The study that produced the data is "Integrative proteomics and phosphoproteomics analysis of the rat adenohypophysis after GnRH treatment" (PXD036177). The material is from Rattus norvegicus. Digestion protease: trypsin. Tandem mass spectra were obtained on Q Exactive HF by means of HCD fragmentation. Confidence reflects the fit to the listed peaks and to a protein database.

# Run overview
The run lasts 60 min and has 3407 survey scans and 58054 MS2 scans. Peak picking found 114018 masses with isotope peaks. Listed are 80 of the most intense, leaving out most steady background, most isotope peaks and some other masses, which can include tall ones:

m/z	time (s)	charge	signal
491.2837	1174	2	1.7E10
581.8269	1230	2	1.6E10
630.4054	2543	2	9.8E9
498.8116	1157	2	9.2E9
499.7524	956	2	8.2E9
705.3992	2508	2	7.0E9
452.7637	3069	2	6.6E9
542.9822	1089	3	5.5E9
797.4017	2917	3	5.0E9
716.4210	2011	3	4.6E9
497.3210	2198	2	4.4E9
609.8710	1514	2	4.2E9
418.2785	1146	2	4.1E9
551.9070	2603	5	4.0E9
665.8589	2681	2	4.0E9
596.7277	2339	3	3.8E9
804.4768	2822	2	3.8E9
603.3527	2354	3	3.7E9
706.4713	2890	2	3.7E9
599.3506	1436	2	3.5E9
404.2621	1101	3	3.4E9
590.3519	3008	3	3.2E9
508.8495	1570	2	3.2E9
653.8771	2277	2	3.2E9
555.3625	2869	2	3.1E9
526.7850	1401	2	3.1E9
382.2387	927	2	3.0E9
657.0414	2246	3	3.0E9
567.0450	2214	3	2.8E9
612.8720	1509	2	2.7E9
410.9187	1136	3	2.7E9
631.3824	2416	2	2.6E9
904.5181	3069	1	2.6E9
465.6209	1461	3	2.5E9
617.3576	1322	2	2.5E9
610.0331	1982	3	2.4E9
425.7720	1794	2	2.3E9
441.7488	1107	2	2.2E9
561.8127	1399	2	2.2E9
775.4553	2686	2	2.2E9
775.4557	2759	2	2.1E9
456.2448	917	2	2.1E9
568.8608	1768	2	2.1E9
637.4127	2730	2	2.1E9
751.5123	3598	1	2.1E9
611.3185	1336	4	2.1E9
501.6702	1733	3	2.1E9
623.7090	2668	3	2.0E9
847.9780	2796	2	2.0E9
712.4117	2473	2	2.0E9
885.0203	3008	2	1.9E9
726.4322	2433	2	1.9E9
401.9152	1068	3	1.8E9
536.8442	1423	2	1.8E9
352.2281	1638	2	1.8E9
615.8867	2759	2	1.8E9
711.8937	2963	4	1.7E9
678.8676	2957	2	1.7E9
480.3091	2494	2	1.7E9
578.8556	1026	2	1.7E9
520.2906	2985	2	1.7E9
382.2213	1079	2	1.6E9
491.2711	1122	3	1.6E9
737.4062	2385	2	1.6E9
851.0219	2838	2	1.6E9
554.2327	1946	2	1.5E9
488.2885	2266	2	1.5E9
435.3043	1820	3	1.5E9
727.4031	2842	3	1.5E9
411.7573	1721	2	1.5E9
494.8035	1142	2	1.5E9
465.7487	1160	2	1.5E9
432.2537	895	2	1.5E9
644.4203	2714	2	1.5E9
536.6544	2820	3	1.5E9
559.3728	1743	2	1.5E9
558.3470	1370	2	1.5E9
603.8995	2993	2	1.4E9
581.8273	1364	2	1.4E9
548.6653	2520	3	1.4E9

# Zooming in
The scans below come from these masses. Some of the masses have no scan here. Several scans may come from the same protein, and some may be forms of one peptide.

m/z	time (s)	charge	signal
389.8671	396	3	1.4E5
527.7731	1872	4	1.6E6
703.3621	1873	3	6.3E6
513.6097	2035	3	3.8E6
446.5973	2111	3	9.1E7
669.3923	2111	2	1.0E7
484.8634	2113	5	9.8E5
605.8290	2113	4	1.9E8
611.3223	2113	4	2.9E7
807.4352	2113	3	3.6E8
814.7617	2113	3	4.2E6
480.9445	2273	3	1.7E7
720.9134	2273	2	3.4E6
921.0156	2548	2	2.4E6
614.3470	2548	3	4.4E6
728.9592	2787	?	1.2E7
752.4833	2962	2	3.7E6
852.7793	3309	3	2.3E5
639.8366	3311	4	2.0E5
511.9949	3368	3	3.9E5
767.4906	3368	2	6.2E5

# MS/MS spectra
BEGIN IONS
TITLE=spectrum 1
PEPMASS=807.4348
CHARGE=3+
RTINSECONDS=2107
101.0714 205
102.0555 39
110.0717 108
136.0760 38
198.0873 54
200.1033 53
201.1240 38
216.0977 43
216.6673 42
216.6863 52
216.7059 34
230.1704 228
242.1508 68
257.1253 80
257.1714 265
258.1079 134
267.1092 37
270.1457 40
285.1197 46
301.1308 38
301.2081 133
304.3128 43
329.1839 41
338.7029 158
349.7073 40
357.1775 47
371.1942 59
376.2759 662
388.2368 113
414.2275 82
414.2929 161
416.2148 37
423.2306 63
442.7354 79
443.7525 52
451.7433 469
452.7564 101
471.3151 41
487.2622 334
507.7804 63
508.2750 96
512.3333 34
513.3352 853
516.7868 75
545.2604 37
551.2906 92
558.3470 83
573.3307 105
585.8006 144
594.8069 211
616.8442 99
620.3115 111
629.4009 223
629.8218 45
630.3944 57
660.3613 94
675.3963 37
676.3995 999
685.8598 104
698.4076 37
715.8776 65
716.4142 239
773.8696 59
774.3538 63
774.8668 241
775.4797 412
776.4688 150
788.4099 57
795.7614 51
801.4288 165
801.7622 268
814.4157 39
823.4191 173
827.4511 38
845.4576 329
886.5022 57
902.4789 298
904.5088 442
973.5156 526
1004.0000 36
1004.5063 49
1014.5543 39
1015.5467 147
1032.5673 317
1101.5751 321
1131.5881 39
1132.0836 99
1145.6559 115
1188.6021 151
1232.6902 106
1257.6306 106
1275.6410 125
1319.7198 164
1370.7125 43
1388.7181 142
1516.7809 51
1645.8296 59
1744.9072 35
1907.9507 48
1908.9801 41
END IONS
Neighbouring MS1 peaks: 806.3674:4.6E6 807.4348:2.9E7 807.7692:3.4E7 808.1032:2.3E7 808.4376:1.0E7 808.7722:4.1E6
Proposed peptides:
1. [+229.1629]-AIGSASEGAQSSLQEVYHK[+229.1629] (confident)
Peak annotations: 676.3995 -> y3, 513.3352 -> y2, 376.2759 -> y1, 973.5156 -> b9, 904.5088 -> y5, 845.4576 -> b7, 1101.5751 -> b10, 1032.5673 -> y6, 902.4789 -> b8, 801.7622 -> p-NH3^3, 257.1714 -> y2^2, 716.4142 -> b6, 230.1704 -> intact tag, 101.0714 -> immonium Q, 801.4288 -> p-H2O^3, 1319.7198 -> y9, 414.2929 -> b2, 338.7029 -> y3^2, 1188.6021 -> b11, 1015.5467 -> y6-NH3, 1388.7181 -> b13, 258.1079 -> int(QE), 301.2081 -> b1, 1275.6410 -> b12, 1145.6559 -> y7, 388.2368 -> y4^2, 110.0717 -> immonium H, 1232.6902 -> y8, 1257.6306 -> b12-H2O, 573.3307 -> y7^2, 452.7564 -> y5^2, 616.8442 -> y8^2, 508.2750 -> y6-NH3^2, 660.3613 -> y9^2, 558.3470 -> b4, 257.1253 -> int(GAQ), 516.7868 -> y6^2, 242.1508 -> int(LQ), 715.8776 -> y10-NH3^2, 507.7804 -> y6-H2O^2, 1645.8296 -> b15, 371.1942 -> int(LQE), 886.5022 -> y5-H2O, 198.0873 -> int(QS-H2O), 200.1033 -> int(AQ), 443.7525 -> y5-H2O^2, 1516.7809 -> b14, 1004.5063 -> y17^2 iso1, 1907.9507 -> b17, 357.1775 -> int(QEV), 216.0977 -> int(QS), 1370.7125 -> b13-H2O, 329.1839 -> int(SLQ), 471.3151 -> b3, 102.0555 -> immonium E, 1014.5543 -> y6-H2O, 136.0760 -> immonium Y, 827.4511 -> b7-H2O, 201.1240 -> int(SL), 301.1308 -> int(YH), 416.2148 -> int(QSSL), 698.4076 -> b6-H2O, 1004.0000 -> y17^2, 1744.9072 -> b16

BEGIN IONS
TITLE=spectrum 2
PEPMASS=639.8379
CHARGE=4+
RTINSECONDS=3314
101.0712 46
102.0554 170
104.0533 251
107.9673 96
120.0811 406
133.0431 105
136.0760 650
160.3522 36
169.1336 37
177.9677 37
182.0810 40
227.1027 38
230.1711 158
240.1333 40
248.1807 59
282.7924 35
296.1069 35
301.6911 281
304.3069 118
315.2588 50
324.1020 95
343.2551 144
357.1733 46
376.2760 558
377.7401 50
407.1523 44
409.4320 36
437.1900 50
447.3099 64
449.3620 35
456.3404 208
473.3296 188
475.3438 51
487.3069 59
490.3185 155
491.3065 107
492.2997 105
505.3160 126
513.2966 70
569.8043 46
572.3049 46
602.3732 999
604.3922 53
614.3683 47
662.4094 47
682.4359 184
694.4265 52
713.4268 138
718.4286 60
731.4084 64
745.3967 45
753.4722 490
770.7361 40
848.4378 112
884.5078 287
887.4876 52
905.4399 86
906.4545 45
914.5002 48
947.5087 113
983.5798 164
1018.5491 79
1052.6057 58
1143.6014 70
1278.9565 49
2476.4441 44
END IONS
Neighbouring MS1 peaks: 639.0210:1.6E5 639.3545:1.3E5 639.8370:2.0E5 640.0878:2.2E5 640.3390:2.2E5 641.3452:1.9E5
Proposed peptides:
1. [+229.1629]-ILPEAMVC[+57.0215]YLENYEPEK[+229.1629] (confident)
Peak annotations: 602.3732 -> y3, 136.0760 -> immonium Y, 376.2760 -> y1, 753.4722 -> b5, 884.5078 -> b6, 301.6911 -> y3^2, 104.0533 -> immonium M, 456.3404 -> b2, 682.4359 -> b4, 102.0554 -> immonium E, 983.5798 -> b7, 230.1711 -> intact tag, 343.2551 -> b1, 505.3160 -> y2, 133.0431 -> immonium C(cam), 324.1020 -> int(C[+57.0215]Y), 1143.6014 -> b8, 731.4084 -> y4, 487.3069 -> y2-H2O, 315.2588 -> a1, 227.1027 -> int(PE), 296.1069 -> int(C[+57.0215]Y-CO)

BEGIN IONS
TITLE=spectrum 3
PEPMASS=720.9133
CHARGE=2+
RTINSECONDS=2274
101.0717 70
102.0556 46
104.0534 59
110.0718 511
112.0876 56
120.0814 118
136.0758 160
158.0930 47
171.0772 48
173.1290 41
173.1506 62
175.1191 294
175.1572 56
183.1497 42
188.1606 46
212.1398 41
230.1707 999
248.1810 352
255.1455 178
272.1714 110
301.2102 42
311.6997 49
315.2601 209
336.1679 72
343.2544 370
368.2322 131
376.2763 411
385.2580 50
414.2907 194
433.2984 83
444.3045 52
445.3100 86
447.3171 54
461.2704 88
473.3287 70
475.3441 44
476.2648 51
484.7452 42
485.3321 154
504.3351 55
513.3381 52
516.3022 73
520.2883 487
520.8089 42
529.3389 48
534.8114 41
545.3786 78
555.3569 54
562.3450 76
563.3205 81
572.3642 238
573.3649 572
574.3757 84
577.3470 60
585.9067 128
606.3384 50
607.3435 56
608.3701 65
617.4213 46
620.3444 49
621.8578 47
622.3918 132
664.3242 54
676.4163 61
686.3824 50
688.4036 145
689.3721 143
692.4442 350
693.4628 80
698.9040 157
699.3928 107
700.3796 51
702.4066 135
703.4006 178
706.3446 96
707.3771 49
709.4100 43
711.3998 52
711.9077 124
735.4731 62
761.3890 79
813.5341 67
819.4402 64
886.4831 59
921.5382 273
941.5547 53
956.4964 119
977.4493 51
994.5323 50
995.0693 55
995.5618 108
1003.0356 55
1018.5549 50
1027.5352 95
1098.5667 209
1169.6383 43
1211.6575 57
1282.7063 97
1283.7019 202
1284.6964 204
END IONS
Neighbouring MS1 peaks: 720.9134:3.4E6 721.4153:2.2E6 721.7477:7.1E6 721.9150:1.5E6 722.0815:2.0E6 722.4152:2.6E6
Proposed peptides:
1. [+229.1629]-IAAHLADFTPR (confident)
Peak annotations: 230.1707 -> intact tag, 110.0718 -> immonium H, 520.2883 -> y4, 343.2544 -> b1, 175.1191 -> y1, 921.5382 -> b7, 315.2601 -> a1, 1098.5667 -> y10, 414.2907 -> b2, 255.1455 -> y2-NH3, 485.3321 -> b3, 622.3918 -> b4, 368.2322 -> b5^2, 711.9077 -> p-H2O^2, 956.4964 -> y8, 120.0814 -> immonium F, 272.1714 -> y2, 706.3446 -> y6, 1027.5352 -> y9, 461.2704 -> b7^2, 819.4402 -> y7, 735.4731 -> b5, 112.0876 -> immonium R-NH3, 158.0930 -> y1-NH3, 1169.6383 -> b9, 534.8114 -> b8^2

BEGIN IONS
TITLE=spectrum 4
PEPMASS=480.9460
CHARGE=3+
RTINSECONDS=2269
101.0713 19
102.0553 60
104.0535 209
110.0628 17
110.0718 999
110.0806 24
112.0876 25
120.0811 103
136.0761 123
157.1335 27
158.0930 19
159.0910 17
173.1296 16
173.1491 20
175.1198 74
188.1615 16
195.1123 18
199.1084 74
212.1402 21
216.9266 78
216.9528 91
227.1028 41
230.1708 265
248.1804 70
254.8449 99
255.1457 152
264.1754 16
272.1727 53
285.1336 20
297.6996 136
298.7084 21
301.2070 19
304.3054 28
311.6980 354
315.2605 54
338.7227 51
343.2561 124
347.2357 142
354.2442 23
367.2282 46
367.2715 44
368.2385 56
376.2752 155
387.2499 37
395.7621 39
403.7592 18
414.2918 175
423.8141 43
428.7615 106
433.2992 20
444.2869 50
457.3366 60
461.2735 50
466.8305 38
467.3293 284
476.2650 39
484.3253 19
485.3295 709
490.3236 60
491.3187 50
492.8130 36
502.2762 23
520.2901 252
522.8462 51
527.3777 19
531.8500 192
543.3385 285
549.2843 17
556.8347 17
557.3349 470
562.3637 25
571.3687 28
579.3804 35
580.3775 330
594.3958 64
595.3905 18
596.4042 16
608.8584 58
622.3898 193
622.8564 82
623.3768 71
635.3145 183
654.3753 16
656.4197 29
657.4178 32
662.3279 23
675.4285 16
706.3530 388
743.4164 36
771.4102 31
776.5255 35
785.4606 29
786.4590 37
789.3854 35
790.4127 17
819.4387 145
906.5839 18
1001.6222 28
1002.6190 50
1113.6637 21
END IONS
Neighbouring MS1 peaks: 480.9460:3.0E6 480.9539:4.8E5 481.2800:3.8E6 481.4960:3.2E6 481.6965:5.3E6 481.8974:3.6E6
Same neutral mass as scan 3, in a different charge state and at about the same time. The peaks in common include scan 3's b4, b5^2, b7^2, y1, y2, y4, y6 and y7.
Proposed peptides:
1. [+229.1629]-IAAHLADFTPR (confident)
Peak annotations: 110.0718 -> immonium H, 485.3295 -> b3, 706.3530 -> y6, 311.6980 -> b4^2, 230.1708 -> intact tag, 520.2901 -> y4, 622.3898 -> b4, 635.3145 -> y5, 414.2918 -> b2, 255.1457 -> y2-NH3, 819.4387 -> y7, 343.2561 -> b1, 120.0811 -> immonium F, 199.1084 -> int(TP), 175.1198 -> y1, 594.3958 -> a4, 457.3366 -> a3, 368.2385 -> b5^2, 315.2605 -> a1, 272.1727 -> y2, 461.2735 -> b7^2, 112.0876 -> immonium R-NH3, 502.2762 -> y4-H2O, 158.0930 -> y1-NH3, 403.7592 -> b6^2

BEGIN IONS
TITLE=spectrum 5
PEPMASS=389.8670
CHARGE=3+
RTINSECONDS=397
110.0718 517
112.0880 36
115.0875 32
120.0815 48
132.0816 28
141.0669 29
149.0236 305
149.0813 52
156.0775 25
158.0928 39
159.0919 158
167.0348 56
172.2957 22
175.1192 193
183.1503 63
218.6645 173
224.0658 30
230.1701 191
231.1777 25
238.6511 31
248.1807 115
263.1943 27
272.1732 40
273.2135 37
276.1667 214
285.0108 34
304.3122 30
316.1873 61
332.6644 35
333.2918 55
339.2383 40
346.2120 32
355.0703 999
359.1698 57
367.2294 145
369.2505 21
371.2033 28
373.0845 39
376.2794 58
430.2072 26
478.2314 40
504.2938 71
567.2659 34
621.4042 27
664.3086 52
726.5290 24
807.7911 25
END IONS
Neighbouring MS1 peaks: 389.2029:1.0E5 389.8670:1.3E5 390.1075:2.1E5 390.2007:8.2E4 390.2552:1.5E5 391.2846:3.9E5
Proposed peptides:
1. [+229.1629]-HHWSDTR (leaning)
Peak annotations: 110.0718 -> immonium H, 276.1667 -> y2, 175.1192 -> y1, 230.1701 -> intact tag, 159.0919 -> immonium W, 367.2294 -> b1, 504.2938 -> b2, 664.3086 -> y5, 478.2314 -> y4, 339.2383 -> a1, 158.0928 -> y1-NH3, 112.0880 -> immonium R-NH3

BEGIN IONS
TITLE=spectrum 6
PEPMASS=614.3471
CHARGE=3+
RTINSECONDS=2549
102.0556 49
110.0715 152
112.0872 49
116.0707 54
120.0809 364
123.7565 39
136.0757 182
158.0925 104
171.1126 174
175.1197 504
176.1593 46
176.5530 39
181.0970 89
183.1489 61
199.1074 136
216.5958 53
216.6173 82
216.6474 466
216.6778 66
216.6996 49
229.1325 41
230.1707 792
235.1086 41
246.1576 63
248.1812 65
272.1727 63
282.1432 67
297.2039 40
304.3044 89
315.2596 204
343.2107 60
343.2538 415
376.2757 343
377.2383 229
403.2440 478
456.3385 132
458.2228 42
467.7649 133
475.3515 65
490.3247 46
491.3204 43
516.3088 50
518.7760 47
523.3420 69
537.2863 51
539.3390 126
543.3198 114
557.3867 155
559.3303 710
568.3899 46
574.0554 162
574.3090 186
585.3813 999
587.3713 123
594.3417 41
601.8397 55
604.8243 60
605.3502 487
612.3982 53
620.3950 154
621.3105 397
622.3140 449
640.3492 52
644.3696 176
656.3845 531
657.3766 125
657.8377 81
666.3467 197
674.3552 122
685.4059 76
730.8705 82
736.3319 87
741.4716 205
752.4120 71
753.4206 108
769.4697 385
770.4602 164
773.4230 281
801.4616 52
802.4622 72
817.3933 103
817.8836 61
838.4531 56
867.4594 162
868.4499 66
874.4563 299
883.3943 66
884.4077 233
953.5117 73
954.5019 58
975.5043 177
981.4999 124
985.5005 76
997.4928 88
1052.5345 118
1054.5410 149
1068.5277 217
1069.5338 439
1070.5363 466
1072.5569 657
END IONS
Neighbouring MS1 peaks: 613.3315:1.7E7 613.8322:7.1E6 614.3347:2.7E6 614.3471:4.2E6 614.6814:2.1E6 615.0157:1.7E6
Proposed peptides:
1. [+229.1629]-LTDPIPTTETSIAPR (confident)
Peak annotations: 230.1707 -> intact tag, 559.3303 -> b3, 1072.5569 -> y10, 656.3845 -> b4, 175.1197 -> y1, 343.2538 -> b1, 769.4697 -> b5, 874.4563 -> y8, 773.4230 -> y7, 741.4716 -> a5, 315.2596 -> a1, 975.5043 -> y9, 644.3696 -> y6, 1054.5410 -> y10-H2O, 543.3198 -> y5, 158.0925 -> y1-NH3, 272.1727 -> y2, 343.2107 -> y3, 102.0556 -> immonium E, 112.0872 -> immonium R-NH3

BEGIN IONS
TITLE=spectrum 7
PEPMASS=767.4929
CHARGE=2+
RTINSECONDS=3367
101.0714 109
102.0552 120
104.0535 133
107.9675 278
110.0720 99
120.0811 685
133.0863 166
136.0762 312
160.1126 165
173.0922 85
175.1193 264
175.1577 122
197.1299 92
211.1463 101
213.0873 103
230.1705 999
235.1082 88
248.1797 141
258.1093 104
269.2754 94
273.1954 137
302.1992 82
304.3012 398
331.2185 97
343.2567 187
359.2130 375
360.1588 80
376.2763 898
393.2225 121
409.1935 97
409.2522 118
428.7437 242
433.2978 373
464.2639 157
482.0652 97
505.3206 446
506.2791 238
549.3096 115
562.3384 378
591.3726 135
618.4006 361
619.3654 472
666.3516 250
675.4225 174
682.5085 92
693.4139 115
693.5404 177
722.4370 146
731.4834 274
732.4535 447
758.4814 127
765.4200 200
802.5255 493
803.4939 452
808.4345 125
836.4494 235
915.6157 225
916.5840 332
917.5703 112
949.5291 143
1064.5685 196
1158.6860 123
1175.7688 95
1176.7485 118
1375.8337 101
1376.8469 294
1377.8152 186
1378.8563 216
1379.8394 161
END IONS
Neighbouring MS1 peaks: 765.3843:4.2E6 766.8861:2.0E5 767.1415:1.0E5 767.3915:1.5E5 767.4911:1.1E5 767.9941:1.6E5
Proposed peptides:
1. [+229.1629]-EFLIALLEK[+229.1629] (fairly confident)
Peak annotations: 230.1705 -> intact tag, 376.2763 -> y1, 120.0811 -> immonium F, 802.5255 -> y5, 619.3654 -> b3, 803.4939 -> b5, 732.4535 -> b4, 505.3206 -> y2, 359.2130 -> b1, 618.4006 -> y3, 916.5840 -> b6, 731.4834 -> y4, 506.2791 -> b2, 915.6157 -> y6, 591.3726 -> a3, 758.4814 -> p-H2O^2, 1158.6860 -> b8, 102.0552 -> immonium E, 331.2185 -> a1, 1175.7688 -> y8

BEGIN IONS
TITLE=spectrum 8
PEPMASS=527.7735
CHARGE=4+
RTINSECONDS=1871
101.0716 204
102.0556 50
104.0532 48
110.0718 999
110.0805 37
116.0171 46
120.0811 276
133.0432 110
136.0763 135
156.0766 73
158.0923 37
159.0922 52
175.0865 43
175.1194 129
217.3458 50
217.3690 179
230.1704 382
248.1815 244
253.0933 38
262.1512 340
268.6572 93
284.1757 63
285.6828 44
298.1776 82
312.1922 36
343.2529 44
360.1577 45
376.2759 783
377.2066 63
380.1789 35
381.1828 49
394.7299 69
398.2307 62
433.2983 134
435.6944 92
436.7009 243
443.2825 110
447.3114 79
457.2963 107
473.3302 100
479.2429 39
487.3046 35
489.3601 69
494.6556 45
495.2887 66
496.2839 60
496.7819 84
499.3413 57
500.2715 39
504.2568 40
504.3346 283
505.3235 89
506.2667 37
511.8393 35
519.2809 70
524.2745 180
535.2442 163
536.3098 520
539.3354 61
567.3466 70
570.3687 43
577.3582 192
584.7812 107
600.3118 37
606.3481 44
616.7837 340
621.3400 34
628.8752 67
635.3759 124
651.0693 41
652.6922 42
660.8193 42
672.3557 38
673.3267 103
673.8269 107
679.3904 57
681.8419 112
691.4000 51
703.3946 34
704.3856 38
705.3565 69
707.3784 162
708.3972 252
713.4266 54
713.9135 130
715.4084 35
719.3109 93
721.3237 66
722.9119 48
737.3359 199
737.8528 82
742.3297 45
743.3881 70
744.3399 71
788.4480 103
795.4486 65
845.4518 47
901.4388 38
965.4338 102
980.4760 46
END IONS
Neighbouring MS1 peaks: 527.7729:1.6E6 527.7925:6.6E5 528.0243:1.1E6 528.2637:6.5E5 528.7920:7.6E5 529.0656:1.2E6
Proposed peptides:
1. [+229.1629]-M[+15.9949]FVNNEHDLQVC[+57.0215]K[+229.1629] (confident)
Peak annotations: 110.0718 -> immonium H, 376.2759 -> y1, 536.3098 -> y2, 230.1704 -> intact tag, 616.7837 -> b8^2, 120.0811 -> immonium F, 101.0716 -> immonium Q, 524.2745 -> b2, 635.3759 -> y3, 133.0432 -> immonium C(cam), 673.8269 -> b9^2 iso1, 673.3267 -> b9^2, 268.6572 -> y2^2, 519.2809 -> y2-NH3, 377.2066 -> b1, 102.0556 -> immonium E, 104.0532 -> immonium M, 980.4760 -> b6, 506.2667 -> b2-H2O

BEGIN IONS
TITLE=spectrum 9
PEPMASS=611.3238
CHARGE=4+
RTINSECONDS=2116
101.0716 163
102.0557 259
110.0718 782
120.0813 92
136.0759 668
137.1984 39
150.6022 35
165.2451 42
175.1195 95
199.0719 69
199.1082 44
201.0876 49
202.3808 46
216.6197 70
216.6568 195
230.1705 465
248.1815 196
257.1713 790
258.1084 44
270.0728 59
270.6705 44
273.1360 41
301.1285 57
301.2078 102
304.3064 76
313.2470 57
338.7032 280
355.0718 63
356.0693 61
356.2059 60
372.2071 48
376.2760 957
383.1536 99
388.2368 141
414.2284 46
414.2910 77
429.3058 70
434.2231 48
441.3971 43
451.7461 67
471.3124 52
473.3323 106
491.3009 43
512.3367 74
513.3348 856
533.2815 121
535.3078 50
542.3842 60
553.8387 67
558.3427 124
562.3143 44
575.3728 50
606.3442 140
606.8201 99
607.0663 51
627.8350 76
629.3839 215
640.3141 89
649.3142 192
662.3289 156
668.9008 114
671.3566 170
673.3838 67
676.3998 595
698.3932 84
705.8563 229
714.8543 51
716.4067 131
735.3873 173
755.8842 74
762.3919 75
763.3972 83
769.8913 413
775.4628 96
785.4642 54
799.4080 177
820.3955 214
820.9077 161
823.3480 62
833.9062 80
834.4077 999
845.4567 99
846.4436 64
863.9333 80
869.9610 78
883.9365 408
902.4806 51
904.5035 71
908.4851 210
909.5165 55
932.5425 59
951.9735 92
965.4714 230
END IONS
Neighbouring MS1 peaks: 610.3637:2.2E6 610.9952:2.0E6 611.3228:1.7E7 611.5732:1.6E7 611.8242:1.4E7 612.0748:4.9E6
Compared with scan 1, this peptide measures about 21.98 Da heavier. The peaks in common include that scan's b7, b8, y1, y2, y2^2, y3, y3^2 and y4^2. Shifted by that mass, divided by the ion's charge: scan 1's y8^2 to 627.8350, y9^2 to 671.3566.
Proposed peptides:
1. [+229.1629]-AIGSASEGAQSSLQEVYHK[+229.1629] plus a sodium ion in place of a proton (+21.982 Da), site not determined (fairly confident)
Peak annotations: 376.2760 -> y1, 513.3348 -> y2, 257.1713 -> y2^2, 110.0718 -> immonium H, 136.0759 -> immonium Y, 676.3998 -> y3, 230.1705 -> intact tag, 338.7032 -> y3^2, 102.0557 -> immonium E, 629.3839 -> b5, 908.4851 -> y5-H2O, 799.4080 -> y12^2, 735.3873 -> y10^2, 671.3566 -> y9^2, 101.0716 -> immonium Q, 388.2368 -> y4^2, 716.4067 -> b6, 558.3427 -> b4, 533.2815 -> y12^3, 301.2078 -> b1, 845.4567 -> b7, 606.8201 -> p-H2O^4, 775.4628 -> y4, 863.9333 -> y13^2, 414.2910 -> b2, 627.8350 -> y8^2, 762.3919 -> y11-NH3^2, 301.1285 -> int(YH), 471.3124 -> b3, 902.4806 -> b8, 607.0663 -> p-NH3^4, 258.1084 -> int(EGA), 273.1360 -> int(YH-CO)

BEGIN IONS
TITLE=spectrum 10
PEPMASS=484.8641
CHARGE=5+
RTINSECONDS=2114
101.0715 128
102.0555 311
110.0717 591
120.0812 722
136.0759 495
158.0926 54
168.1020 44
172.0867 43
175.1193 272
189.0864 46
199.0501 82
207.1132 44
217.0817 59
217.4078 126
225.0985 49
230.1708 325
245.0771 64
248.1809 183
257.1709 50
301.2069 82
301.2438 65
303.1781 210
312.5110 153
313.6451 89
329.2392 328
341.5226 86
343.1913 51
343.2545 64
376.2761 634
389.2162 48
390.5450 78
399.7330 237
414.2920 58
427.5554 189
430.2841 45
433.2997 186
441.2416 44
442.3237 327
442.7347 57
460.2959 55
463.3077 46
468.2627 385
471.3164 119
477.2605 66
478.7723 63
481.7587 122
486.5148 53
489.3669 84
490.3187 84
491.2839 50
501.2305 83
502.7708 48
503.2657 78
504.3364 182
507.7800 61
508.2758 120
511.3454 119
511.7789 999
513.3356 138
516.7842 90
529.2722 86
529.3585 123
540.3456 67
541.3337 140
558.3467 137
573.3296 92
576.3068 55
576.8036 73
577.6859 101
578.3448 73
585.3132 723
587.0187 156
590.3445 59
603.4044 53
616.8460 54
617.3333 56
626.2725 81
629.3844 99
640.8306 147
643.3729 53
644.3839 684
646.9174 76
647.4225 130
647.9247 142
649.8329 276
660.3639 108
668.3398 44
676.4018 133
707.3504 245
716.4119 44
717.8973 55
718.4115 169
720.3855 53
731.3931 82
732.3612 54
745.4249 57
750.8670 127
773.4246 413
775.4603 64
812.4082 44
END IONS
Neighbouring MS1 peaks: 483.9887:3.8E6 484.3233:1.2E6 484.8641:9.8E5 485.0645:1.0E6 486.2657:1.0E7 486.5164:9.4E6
Same neutral mass as scan 1, at another charge and at about the same time. Shared peaks include that scan's y1, y2, y2^2, y3, y6^2, y7^2, y8^2 and y9^2.
Proposed peptides:
1. [+229.1629]-AIGSASEGAQSSLQEVYHK[+229.1629] (confident)
Peak annotations: 376.2761 -> y1, 110.0717 -> immonium H, 136.0759 -> immonium Y, 230.1708 -> intact tag, 102.0555 -> immonium E, 513.3356 -> y2, 558.3467 -> b4, 676.4018 -> y3, 101.0715 -> immonium Q, 508.2758 -> y6-NH3^2, 471.3164 -> b3, 660.3639 -> y9^2, 629.3844 -> b5, 573.3296 -> y7^2, 516.7842 -> y6^2, 301.2069 -> b1, 775.4603 -> y4, 507.7800 -> y6-H2O^2, 414.2920 -> b2, 616.8460 -> y8^2, 257.1709 -> y2^2, 716.4119 -> b6

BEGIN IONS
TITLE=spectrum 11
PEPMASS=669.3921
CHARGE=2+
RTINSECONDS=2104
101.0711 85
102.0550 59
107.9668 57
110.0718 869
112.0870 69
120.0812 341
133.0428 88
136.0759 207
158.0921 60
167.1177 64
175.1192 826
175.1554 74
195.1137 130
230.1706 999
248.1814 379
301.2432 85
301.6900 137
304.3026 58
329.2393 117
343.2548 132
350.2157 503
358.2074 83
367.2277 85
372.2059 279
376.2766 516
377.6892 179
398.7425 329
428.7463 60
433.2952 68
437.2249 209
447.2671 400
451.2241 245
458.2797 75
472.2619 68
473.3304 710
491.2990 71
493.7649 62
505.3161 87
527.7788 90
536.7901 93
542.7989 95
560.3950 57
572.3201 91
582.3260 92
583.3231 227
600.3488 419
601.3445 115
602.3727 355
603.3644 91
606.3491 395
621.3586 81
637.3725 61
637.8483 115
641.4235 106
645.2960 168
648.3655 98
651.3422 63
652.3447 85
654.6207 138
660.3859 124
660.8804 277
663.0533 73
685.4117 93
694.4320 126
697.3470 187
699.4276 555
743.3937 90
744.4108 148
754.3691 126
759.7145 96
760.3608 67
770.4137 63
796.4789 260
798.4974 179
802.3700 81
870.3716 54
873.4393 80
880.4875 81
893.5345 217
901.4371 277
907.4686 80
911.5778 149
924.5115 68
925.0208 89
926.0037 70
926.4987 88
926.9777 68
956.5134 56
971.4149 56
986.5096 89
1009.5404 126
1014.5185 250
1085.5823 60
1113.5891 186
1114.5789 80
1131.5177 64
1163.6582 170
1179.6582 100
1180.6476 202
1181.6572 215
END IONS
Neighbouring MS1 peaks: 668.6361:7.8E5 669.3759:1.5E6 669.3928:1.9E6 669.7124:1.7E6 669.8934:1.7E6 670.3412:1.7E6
Proposed peptides:
1. [+229.1629]-VENILLHDR (confident)
Peak annotations: 230.1706 -> intact tag, 110.0718 -> immonium H, 175.1192 -> y1, 660.8804 -> p-NH3^2, 798.4974 -> b5, 1163.6582 -> b8, 911.5778 -> b6, 1009.5404 -> y8, 660.3859 -> p-H2O^2, 329.2393 -> b1, 685.4117 -> b4, 582.3260 -> b8^2, 572.3201 -> b3, 301.2432 -> a1, 880.4875 -> y7, 458.2797 -> b2, 112.0870 -> immonium R-NH3, 158.0921 -> y1-NH3, 102.0550 -> immonium E

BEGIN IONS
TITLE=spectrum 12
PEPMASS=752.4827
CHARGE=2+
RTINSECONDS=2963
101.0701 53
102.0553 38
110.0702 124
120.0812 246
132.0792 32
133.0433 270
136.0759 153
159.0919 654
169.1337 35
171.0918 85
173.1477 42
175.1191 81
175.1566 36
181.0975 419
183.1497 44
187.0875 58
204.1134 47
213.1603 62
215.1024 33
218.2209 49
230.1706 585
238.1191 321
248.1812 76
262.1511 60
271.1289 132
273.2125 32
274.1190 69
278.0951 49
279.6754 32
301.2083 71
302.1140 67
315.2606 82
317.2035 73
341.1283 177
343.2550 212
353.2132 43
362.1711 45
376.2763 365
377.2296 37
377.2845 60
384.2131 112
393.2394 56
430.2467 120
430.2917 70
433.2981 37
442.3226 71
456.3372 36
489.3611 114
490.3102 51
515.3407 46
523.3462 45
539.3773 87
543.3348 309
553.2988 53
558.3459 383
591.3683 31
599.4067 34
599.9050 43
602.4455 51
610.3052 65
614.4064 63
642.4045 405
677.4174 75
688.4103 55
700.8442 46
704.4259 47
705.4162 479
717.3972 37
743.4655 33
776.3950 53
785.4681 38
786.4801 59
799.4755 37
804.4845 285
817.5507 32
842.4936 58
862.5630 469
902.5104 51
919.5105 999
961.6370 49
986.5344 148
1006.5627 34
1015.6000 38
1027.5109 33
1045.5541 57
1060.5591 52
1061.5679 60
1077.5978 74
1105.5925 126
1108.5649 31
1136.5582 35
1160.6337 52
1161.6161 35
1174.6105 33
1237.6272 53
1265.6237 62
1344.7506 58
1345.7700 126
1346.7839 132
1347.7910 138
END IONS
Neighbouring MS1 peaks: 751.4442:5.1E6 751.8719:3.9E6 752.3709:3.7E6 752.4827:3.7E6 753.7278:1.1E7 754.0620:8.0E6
Proposed peptides:
1. [+229.1629]-AELVPYLLK[+229.1629] (confident)
Peak annotations: 230.1706 -> intact tag, 862.5630 -> y5, 642.4045 -> b4, 376.2763 -> y1, 543.3348 -> b3, 136.0759 -> immonium Y, 430.2467 -> b2, 489.3611 -> y2, 301.2083 -> b1, 614.4064 -> a4, 602.4455 -> y3, 961.6370 -> y6, 515.3407 -> a3, 102.0553 -> immonium E, 1015.6000 -> b7, 273.2125 -> a1

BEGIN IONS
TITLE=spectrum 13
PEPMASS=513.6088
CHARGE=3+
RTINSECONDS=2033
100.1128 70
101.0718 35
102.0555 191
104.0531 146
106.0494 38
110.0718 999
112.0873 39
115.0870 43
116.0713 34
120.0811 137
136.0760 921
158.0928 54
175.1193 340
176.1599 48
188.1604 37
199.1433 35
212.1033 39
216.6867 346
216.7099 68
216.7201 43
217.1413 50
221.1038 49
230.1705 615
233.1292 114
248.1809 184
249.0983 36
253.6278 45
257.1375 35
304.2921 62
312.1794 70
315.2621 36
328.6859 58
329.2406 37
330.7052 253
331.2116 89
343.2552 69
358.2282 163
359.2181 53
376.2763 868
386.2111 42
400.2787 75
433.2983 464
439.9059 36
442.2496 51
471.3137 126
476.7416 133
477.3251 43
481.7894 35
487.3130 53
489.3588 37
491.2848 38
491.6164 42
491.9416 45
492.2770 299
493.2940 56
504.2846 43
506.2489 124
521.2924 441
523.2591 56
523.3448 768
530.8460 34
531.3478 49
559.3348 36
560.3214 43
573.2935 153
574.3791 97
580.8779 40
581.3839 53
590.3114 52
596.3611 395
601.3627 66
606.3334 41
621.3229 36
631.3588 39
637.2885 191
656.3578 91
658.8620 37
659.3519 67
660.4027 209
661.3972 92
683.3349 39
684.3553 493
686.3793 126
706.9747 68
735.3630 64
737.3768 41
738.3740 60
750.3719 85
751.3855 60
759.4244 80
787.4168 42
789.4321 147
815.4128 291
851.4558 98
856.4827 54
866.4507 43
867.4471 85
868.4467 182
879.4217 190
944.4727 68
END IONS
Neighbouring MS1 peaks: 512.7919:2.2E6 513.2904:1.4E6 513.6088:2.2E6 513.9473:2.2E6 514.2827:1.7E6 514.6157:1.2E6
Proposed peptides:
1. [+229.1629]-EM[+15.9949]MLEHFK[+229.1629] (confident)
Peak annotations: 110.0718 -> immonium H, 376.2763 -> y1, 523.3448 -> y2, 230.1705 -> intact tag, 492.2770 -> p-CH4SO^3, 815.4128 -> b5-CH4SO, 330.7052 -> y3^2, 660.4027 -> y3, 102.0555 -> immonium E, 637.2885 -> b3, 879.4217 -> b5, 573.2935 -> b3-CH4SO, 104.0531 -> immonium M, 120.0811 -> immonium F, 686.3793 -> b4-CH4SO, 506.2489 -> b2, 750.3719 -> b4, 442.2496 -> b2-CH4SO

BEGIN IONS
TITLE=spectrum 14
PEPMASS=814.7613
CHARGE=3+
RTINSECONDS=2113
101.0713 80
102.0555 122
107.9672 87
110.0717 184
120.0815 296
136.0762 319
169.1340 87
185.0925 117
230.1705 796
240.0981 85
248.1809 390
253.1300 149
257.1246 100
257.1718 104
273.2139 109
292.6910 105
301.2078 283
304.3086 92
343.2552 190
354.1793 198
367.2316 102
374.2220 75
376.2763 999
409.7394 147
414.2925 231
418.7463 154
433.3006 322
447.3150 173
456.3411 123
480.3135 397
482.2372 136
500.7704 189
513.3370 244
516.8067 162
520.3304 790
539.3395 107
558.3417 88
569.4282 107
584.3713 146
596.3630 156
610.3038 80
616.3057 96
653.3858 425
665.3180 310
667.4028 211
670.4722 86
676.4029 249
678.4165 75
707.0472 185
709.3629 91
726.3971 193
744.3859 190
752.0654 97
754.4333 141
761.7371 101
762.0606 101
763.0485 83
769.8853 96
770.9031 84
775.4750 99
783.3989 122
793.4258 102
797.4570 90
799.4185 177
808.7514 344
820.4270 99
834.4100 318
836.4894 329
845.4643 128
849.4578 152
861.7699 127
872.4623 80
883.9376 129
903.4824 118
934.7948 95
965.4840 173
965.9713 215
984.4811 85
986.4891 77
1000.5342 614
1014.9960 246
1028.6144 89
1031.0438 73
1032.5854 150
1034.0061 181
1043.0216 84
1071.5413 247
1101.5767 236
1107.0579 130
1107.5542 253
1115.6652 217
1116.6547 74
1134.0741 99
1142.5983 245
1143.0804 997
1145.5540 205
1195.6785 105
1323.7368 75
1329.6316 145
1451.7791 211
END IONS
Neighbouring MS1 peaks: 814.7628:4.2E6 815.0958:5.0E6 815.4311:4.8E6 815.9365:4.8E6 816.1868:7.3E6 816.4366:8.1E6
The same neutral mass as scan 9, in a different charge state and at about the same time. The peaks in common include that scan's b4, b7, y1, y2, y2^2, y3, y4 and y12^2.
Proposed peptides:
1. [+229.1629]-AIGSASEGAQSSLQEVYHK[+229.1629] with a sodium ion in place of a proton (+21.982 Da) (unlocalised) (fairly confident)
Peak annotations: 376.2763 -> y1, 230.1705 -> intact tag, 808.7514 -> p-H2O^3, 136.0762 -> immonium Y, 301.2078 -> b1, 676.4029 -> y3, 1071.5413 -> y18^2, 1014.9960 -> y17^2, 513.3370 -> y2, 1101.5767 -> b10, 414.2925 -> b2, 110.0717 -> immonium H, 1034.0061 -> b18^2, 799.4185 -> y12^2, 845.4643 -> b7, 102.0555 -> immonium E, 273.2139 -> a1, 257.1718 -> y2^2, 257.1246 -> int(GAQ), 775.4750 -> y4, 558.3417 -> b4, 770.9031 -> y11^2, 101.0713 -> immonium Q, 986.4891 -> y16^2

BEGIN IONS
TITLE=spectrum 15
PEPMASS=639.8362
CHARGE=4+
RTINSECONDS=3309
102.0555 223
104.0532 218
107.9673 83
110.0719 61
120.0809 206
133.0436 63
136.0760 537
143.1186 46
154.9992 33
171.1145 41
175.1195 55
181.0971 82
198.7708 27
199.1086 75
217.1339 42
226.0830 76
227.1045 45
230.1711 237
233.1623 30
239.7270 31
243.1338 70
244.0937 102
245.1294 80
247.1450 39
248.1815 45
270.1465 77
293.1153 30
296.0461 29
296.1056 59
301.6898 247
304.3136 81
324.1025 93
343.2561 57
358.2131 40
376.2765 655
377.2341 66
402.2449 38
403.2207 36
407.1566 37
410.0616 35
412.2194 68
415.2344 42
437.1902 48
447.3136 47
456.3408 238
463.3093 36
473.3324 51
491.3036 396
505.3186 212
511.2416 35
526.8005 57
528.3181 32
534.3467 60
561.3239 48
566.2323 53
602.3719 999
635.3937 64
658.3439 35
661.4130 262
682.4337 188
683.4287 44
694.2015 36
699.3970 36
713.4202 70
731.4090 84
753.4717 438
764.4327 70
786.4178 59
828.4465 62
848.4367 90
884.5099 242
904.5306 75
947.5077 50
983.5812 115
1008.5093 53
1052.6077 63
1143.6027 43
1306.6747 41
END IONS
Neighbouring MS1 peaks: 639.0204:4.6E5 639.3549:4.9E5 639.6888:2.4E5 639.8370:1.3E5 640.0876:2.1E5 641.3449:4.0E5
Same precursor as scan 2 and at about the same time. Shared peaks include that scan's b6, b7, b8, y1, y2, y3, y3^2 and y4.
Proposed peptides:
1. [+229.1629]-ILPEAMVC[+57.0215]YLENYEPEK[+229.1629] (confident)
Peak annotations: 602.3719 -> y3, 376.2765 -> y1, 136.0760 -> immonium Y, 753.4717 -> b5, 301.6898 -> y3^2, 884.5099 -> b6, 456.3408 -> b2, 230.1711 -> intact tag, 102.0555 -> immonium E, 104.0532 -> immonium M, 505.3186 -> y2, 682.4337 -> b4, 983.5812 -> b7, 244.0937 -> int(EN), 324.1025 -> int(C[+57.0215]Y), 731.4090 -> y4, 226.0830 -> int(EN-H2O), 199.1086 -> int(PE-CO), 243.1338 -> int(LE), 133.0436 -> immonium C(cam), 296.1056 -> int(C[+57.0215]Y-CO), 343.2561 -> b1, 566.2323 -> int(C[+57.0215]YLE), 227.1045 -> int(PE), 1143.6027 -> b8, 1306.6747 -> b9, 407.1566 -> int(ENY), 293.1153 -> int(YE)

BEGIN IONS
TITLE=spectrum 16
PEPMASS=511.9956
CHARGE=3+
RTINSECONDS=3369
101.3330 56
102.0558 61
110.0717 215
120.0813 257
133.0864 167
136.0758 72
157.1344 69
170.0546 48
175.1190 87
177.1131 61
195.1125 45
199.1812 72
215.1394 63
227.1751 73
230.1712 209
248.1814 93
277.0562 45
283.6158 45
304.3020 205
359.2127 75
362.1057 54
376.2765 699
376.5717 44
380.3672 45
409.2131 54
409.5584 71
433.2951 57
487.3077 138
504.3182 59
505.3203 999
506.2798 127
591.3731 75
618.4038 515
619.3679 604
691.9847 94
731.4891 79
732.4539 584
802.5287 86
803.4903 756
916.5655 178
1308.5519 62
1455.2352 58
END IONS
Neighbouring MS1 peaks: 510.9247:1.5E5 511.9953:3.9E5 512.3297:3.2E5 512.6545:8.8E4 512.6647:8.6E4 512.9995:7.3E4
Same neutral mass as scan 7, in a different charge state and at about the same time. Recurring here: scan 7's b4, b5, b6, y1, y2, y3, y4 and y5.
Proposed peptides:
1. [+229.1629]-EFLIALLEK[+229.1629] (confident)
Peak annotations: 505.3203 -> y2, 803.4903 -> b5, 376.2765 -> y1, 619.3679 -> b3, 732.4539 -> b4, 618.4038 -> y3, 120.0813 -> immonium F, 230.1712 -> intact tag, 916.5655 -> b6, 487.3077 -> y2-H2O, 506.2798 -> b2, 802.5287 -> y5, 731.4891 -> y4, 359.2127 -> b1, 591.3731 -> a3, 227.1751 -> int(LI), 199.1812 -> int(LI-CO), 102.0558 -> immonium E

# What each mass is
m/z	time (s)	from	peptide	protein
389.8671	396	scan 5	[+229.1629]-HHWSDTR (uncertain)	Dnajc13, if the peptide is right
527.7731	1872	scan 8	[+229.1629]-M[+15.9949]FVNNEHDLQVC[+57.0215]K[+229.1629]	Aak1
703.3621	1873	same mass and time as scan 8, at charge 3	[+229.1629]-M[+15.9949]FVNNEHDLQVC[+57.0215]K[+229.1629]	Aak1
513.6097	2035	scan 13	[+229.1629]-EM[+15.9949]MLEHFK[+229.1629]	Dnajc13
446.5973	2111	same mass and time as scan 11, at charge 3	[+229.1629]-VENILLHDR	Aak1
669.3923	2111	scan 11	[+229.1629]-VENILLHDR	Aak1
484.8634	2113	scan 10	[+229.1629]-AIGSASEGAQSSLQEVYHK[+229.1629]	Psma5
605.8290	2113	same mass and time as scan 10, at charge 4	[+229.1629]-AIGSASEGAQSSLQEVYHK[+229.1629]	Psma5
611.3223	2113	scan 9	[+229.1629]-AIGSASEGAQSSLQEVYHK[+229.1629], carrying a sodium ion in place of a proton (+21.982 Da) at an undetermined site	Psma5
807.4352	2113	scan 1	[+229.1629]-AIGSASEGAQSSLQEVYHK[+229.1629]	Psma5
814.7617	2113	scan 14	[+229.1629]-AIGSASEGAQSSLQEVYHK[+229.1629] plus a sodium ion in place of a proton (+21.982 Da), site not determined	Psma5
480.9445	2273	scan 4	[+229.1629]-IAAHLADFTPR	Dnajc13
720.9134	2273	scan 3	[+229.1629]-IAAHLADFTPR	Dnajc13
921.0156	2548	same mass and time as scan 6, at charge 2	[+229.1629]-LTDPIPTTETSIAPR	Aak1
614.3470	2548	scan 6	[+229.1629]-LTDPIPTTETSIAPR	Aak1
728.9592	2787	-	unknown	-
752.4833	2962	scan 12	[+229.1629]-AELVPYLLK[+229.1629]	Dnajc13
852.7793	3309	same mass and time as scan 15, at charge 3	[+229.1629]-ILPEAMVC[+57.0215]YLENYEPEK[+229.1629]	Dnajc13
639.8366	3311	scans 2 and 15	[+229.1629]-ILPEAMVC[+57.0215]YLENYEPEK[+229.1629]	Dnajc13
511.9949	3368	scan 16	[+229.1629]-EFLIALLEK[+229.1629]	Dnajc13
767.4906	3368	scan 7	[+229.1629]-EFLIALLEK[+229.1629]	Dnajc13

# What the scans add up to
- Scans 2, 3, 4, 7, 12, 13, 15 and 16: 5 peptides of DnaJ heat shock protein family (Hsp40) member C13 (Dnajc13, A0A8I6AFJ7). These scans cover residues 1179-1195, 1223-1233, 1952-1959, 2009-2017 and 2139-2147 of its 2251 residues. Scan 5 may belong here too.
- Scans 6, 8 and 11: 3 peptides of AP2-associated protein kinase 1 (Aak1, P0C1X8). These scans cover residues 76-88, 179-187 and 352-366 of its 962 residues.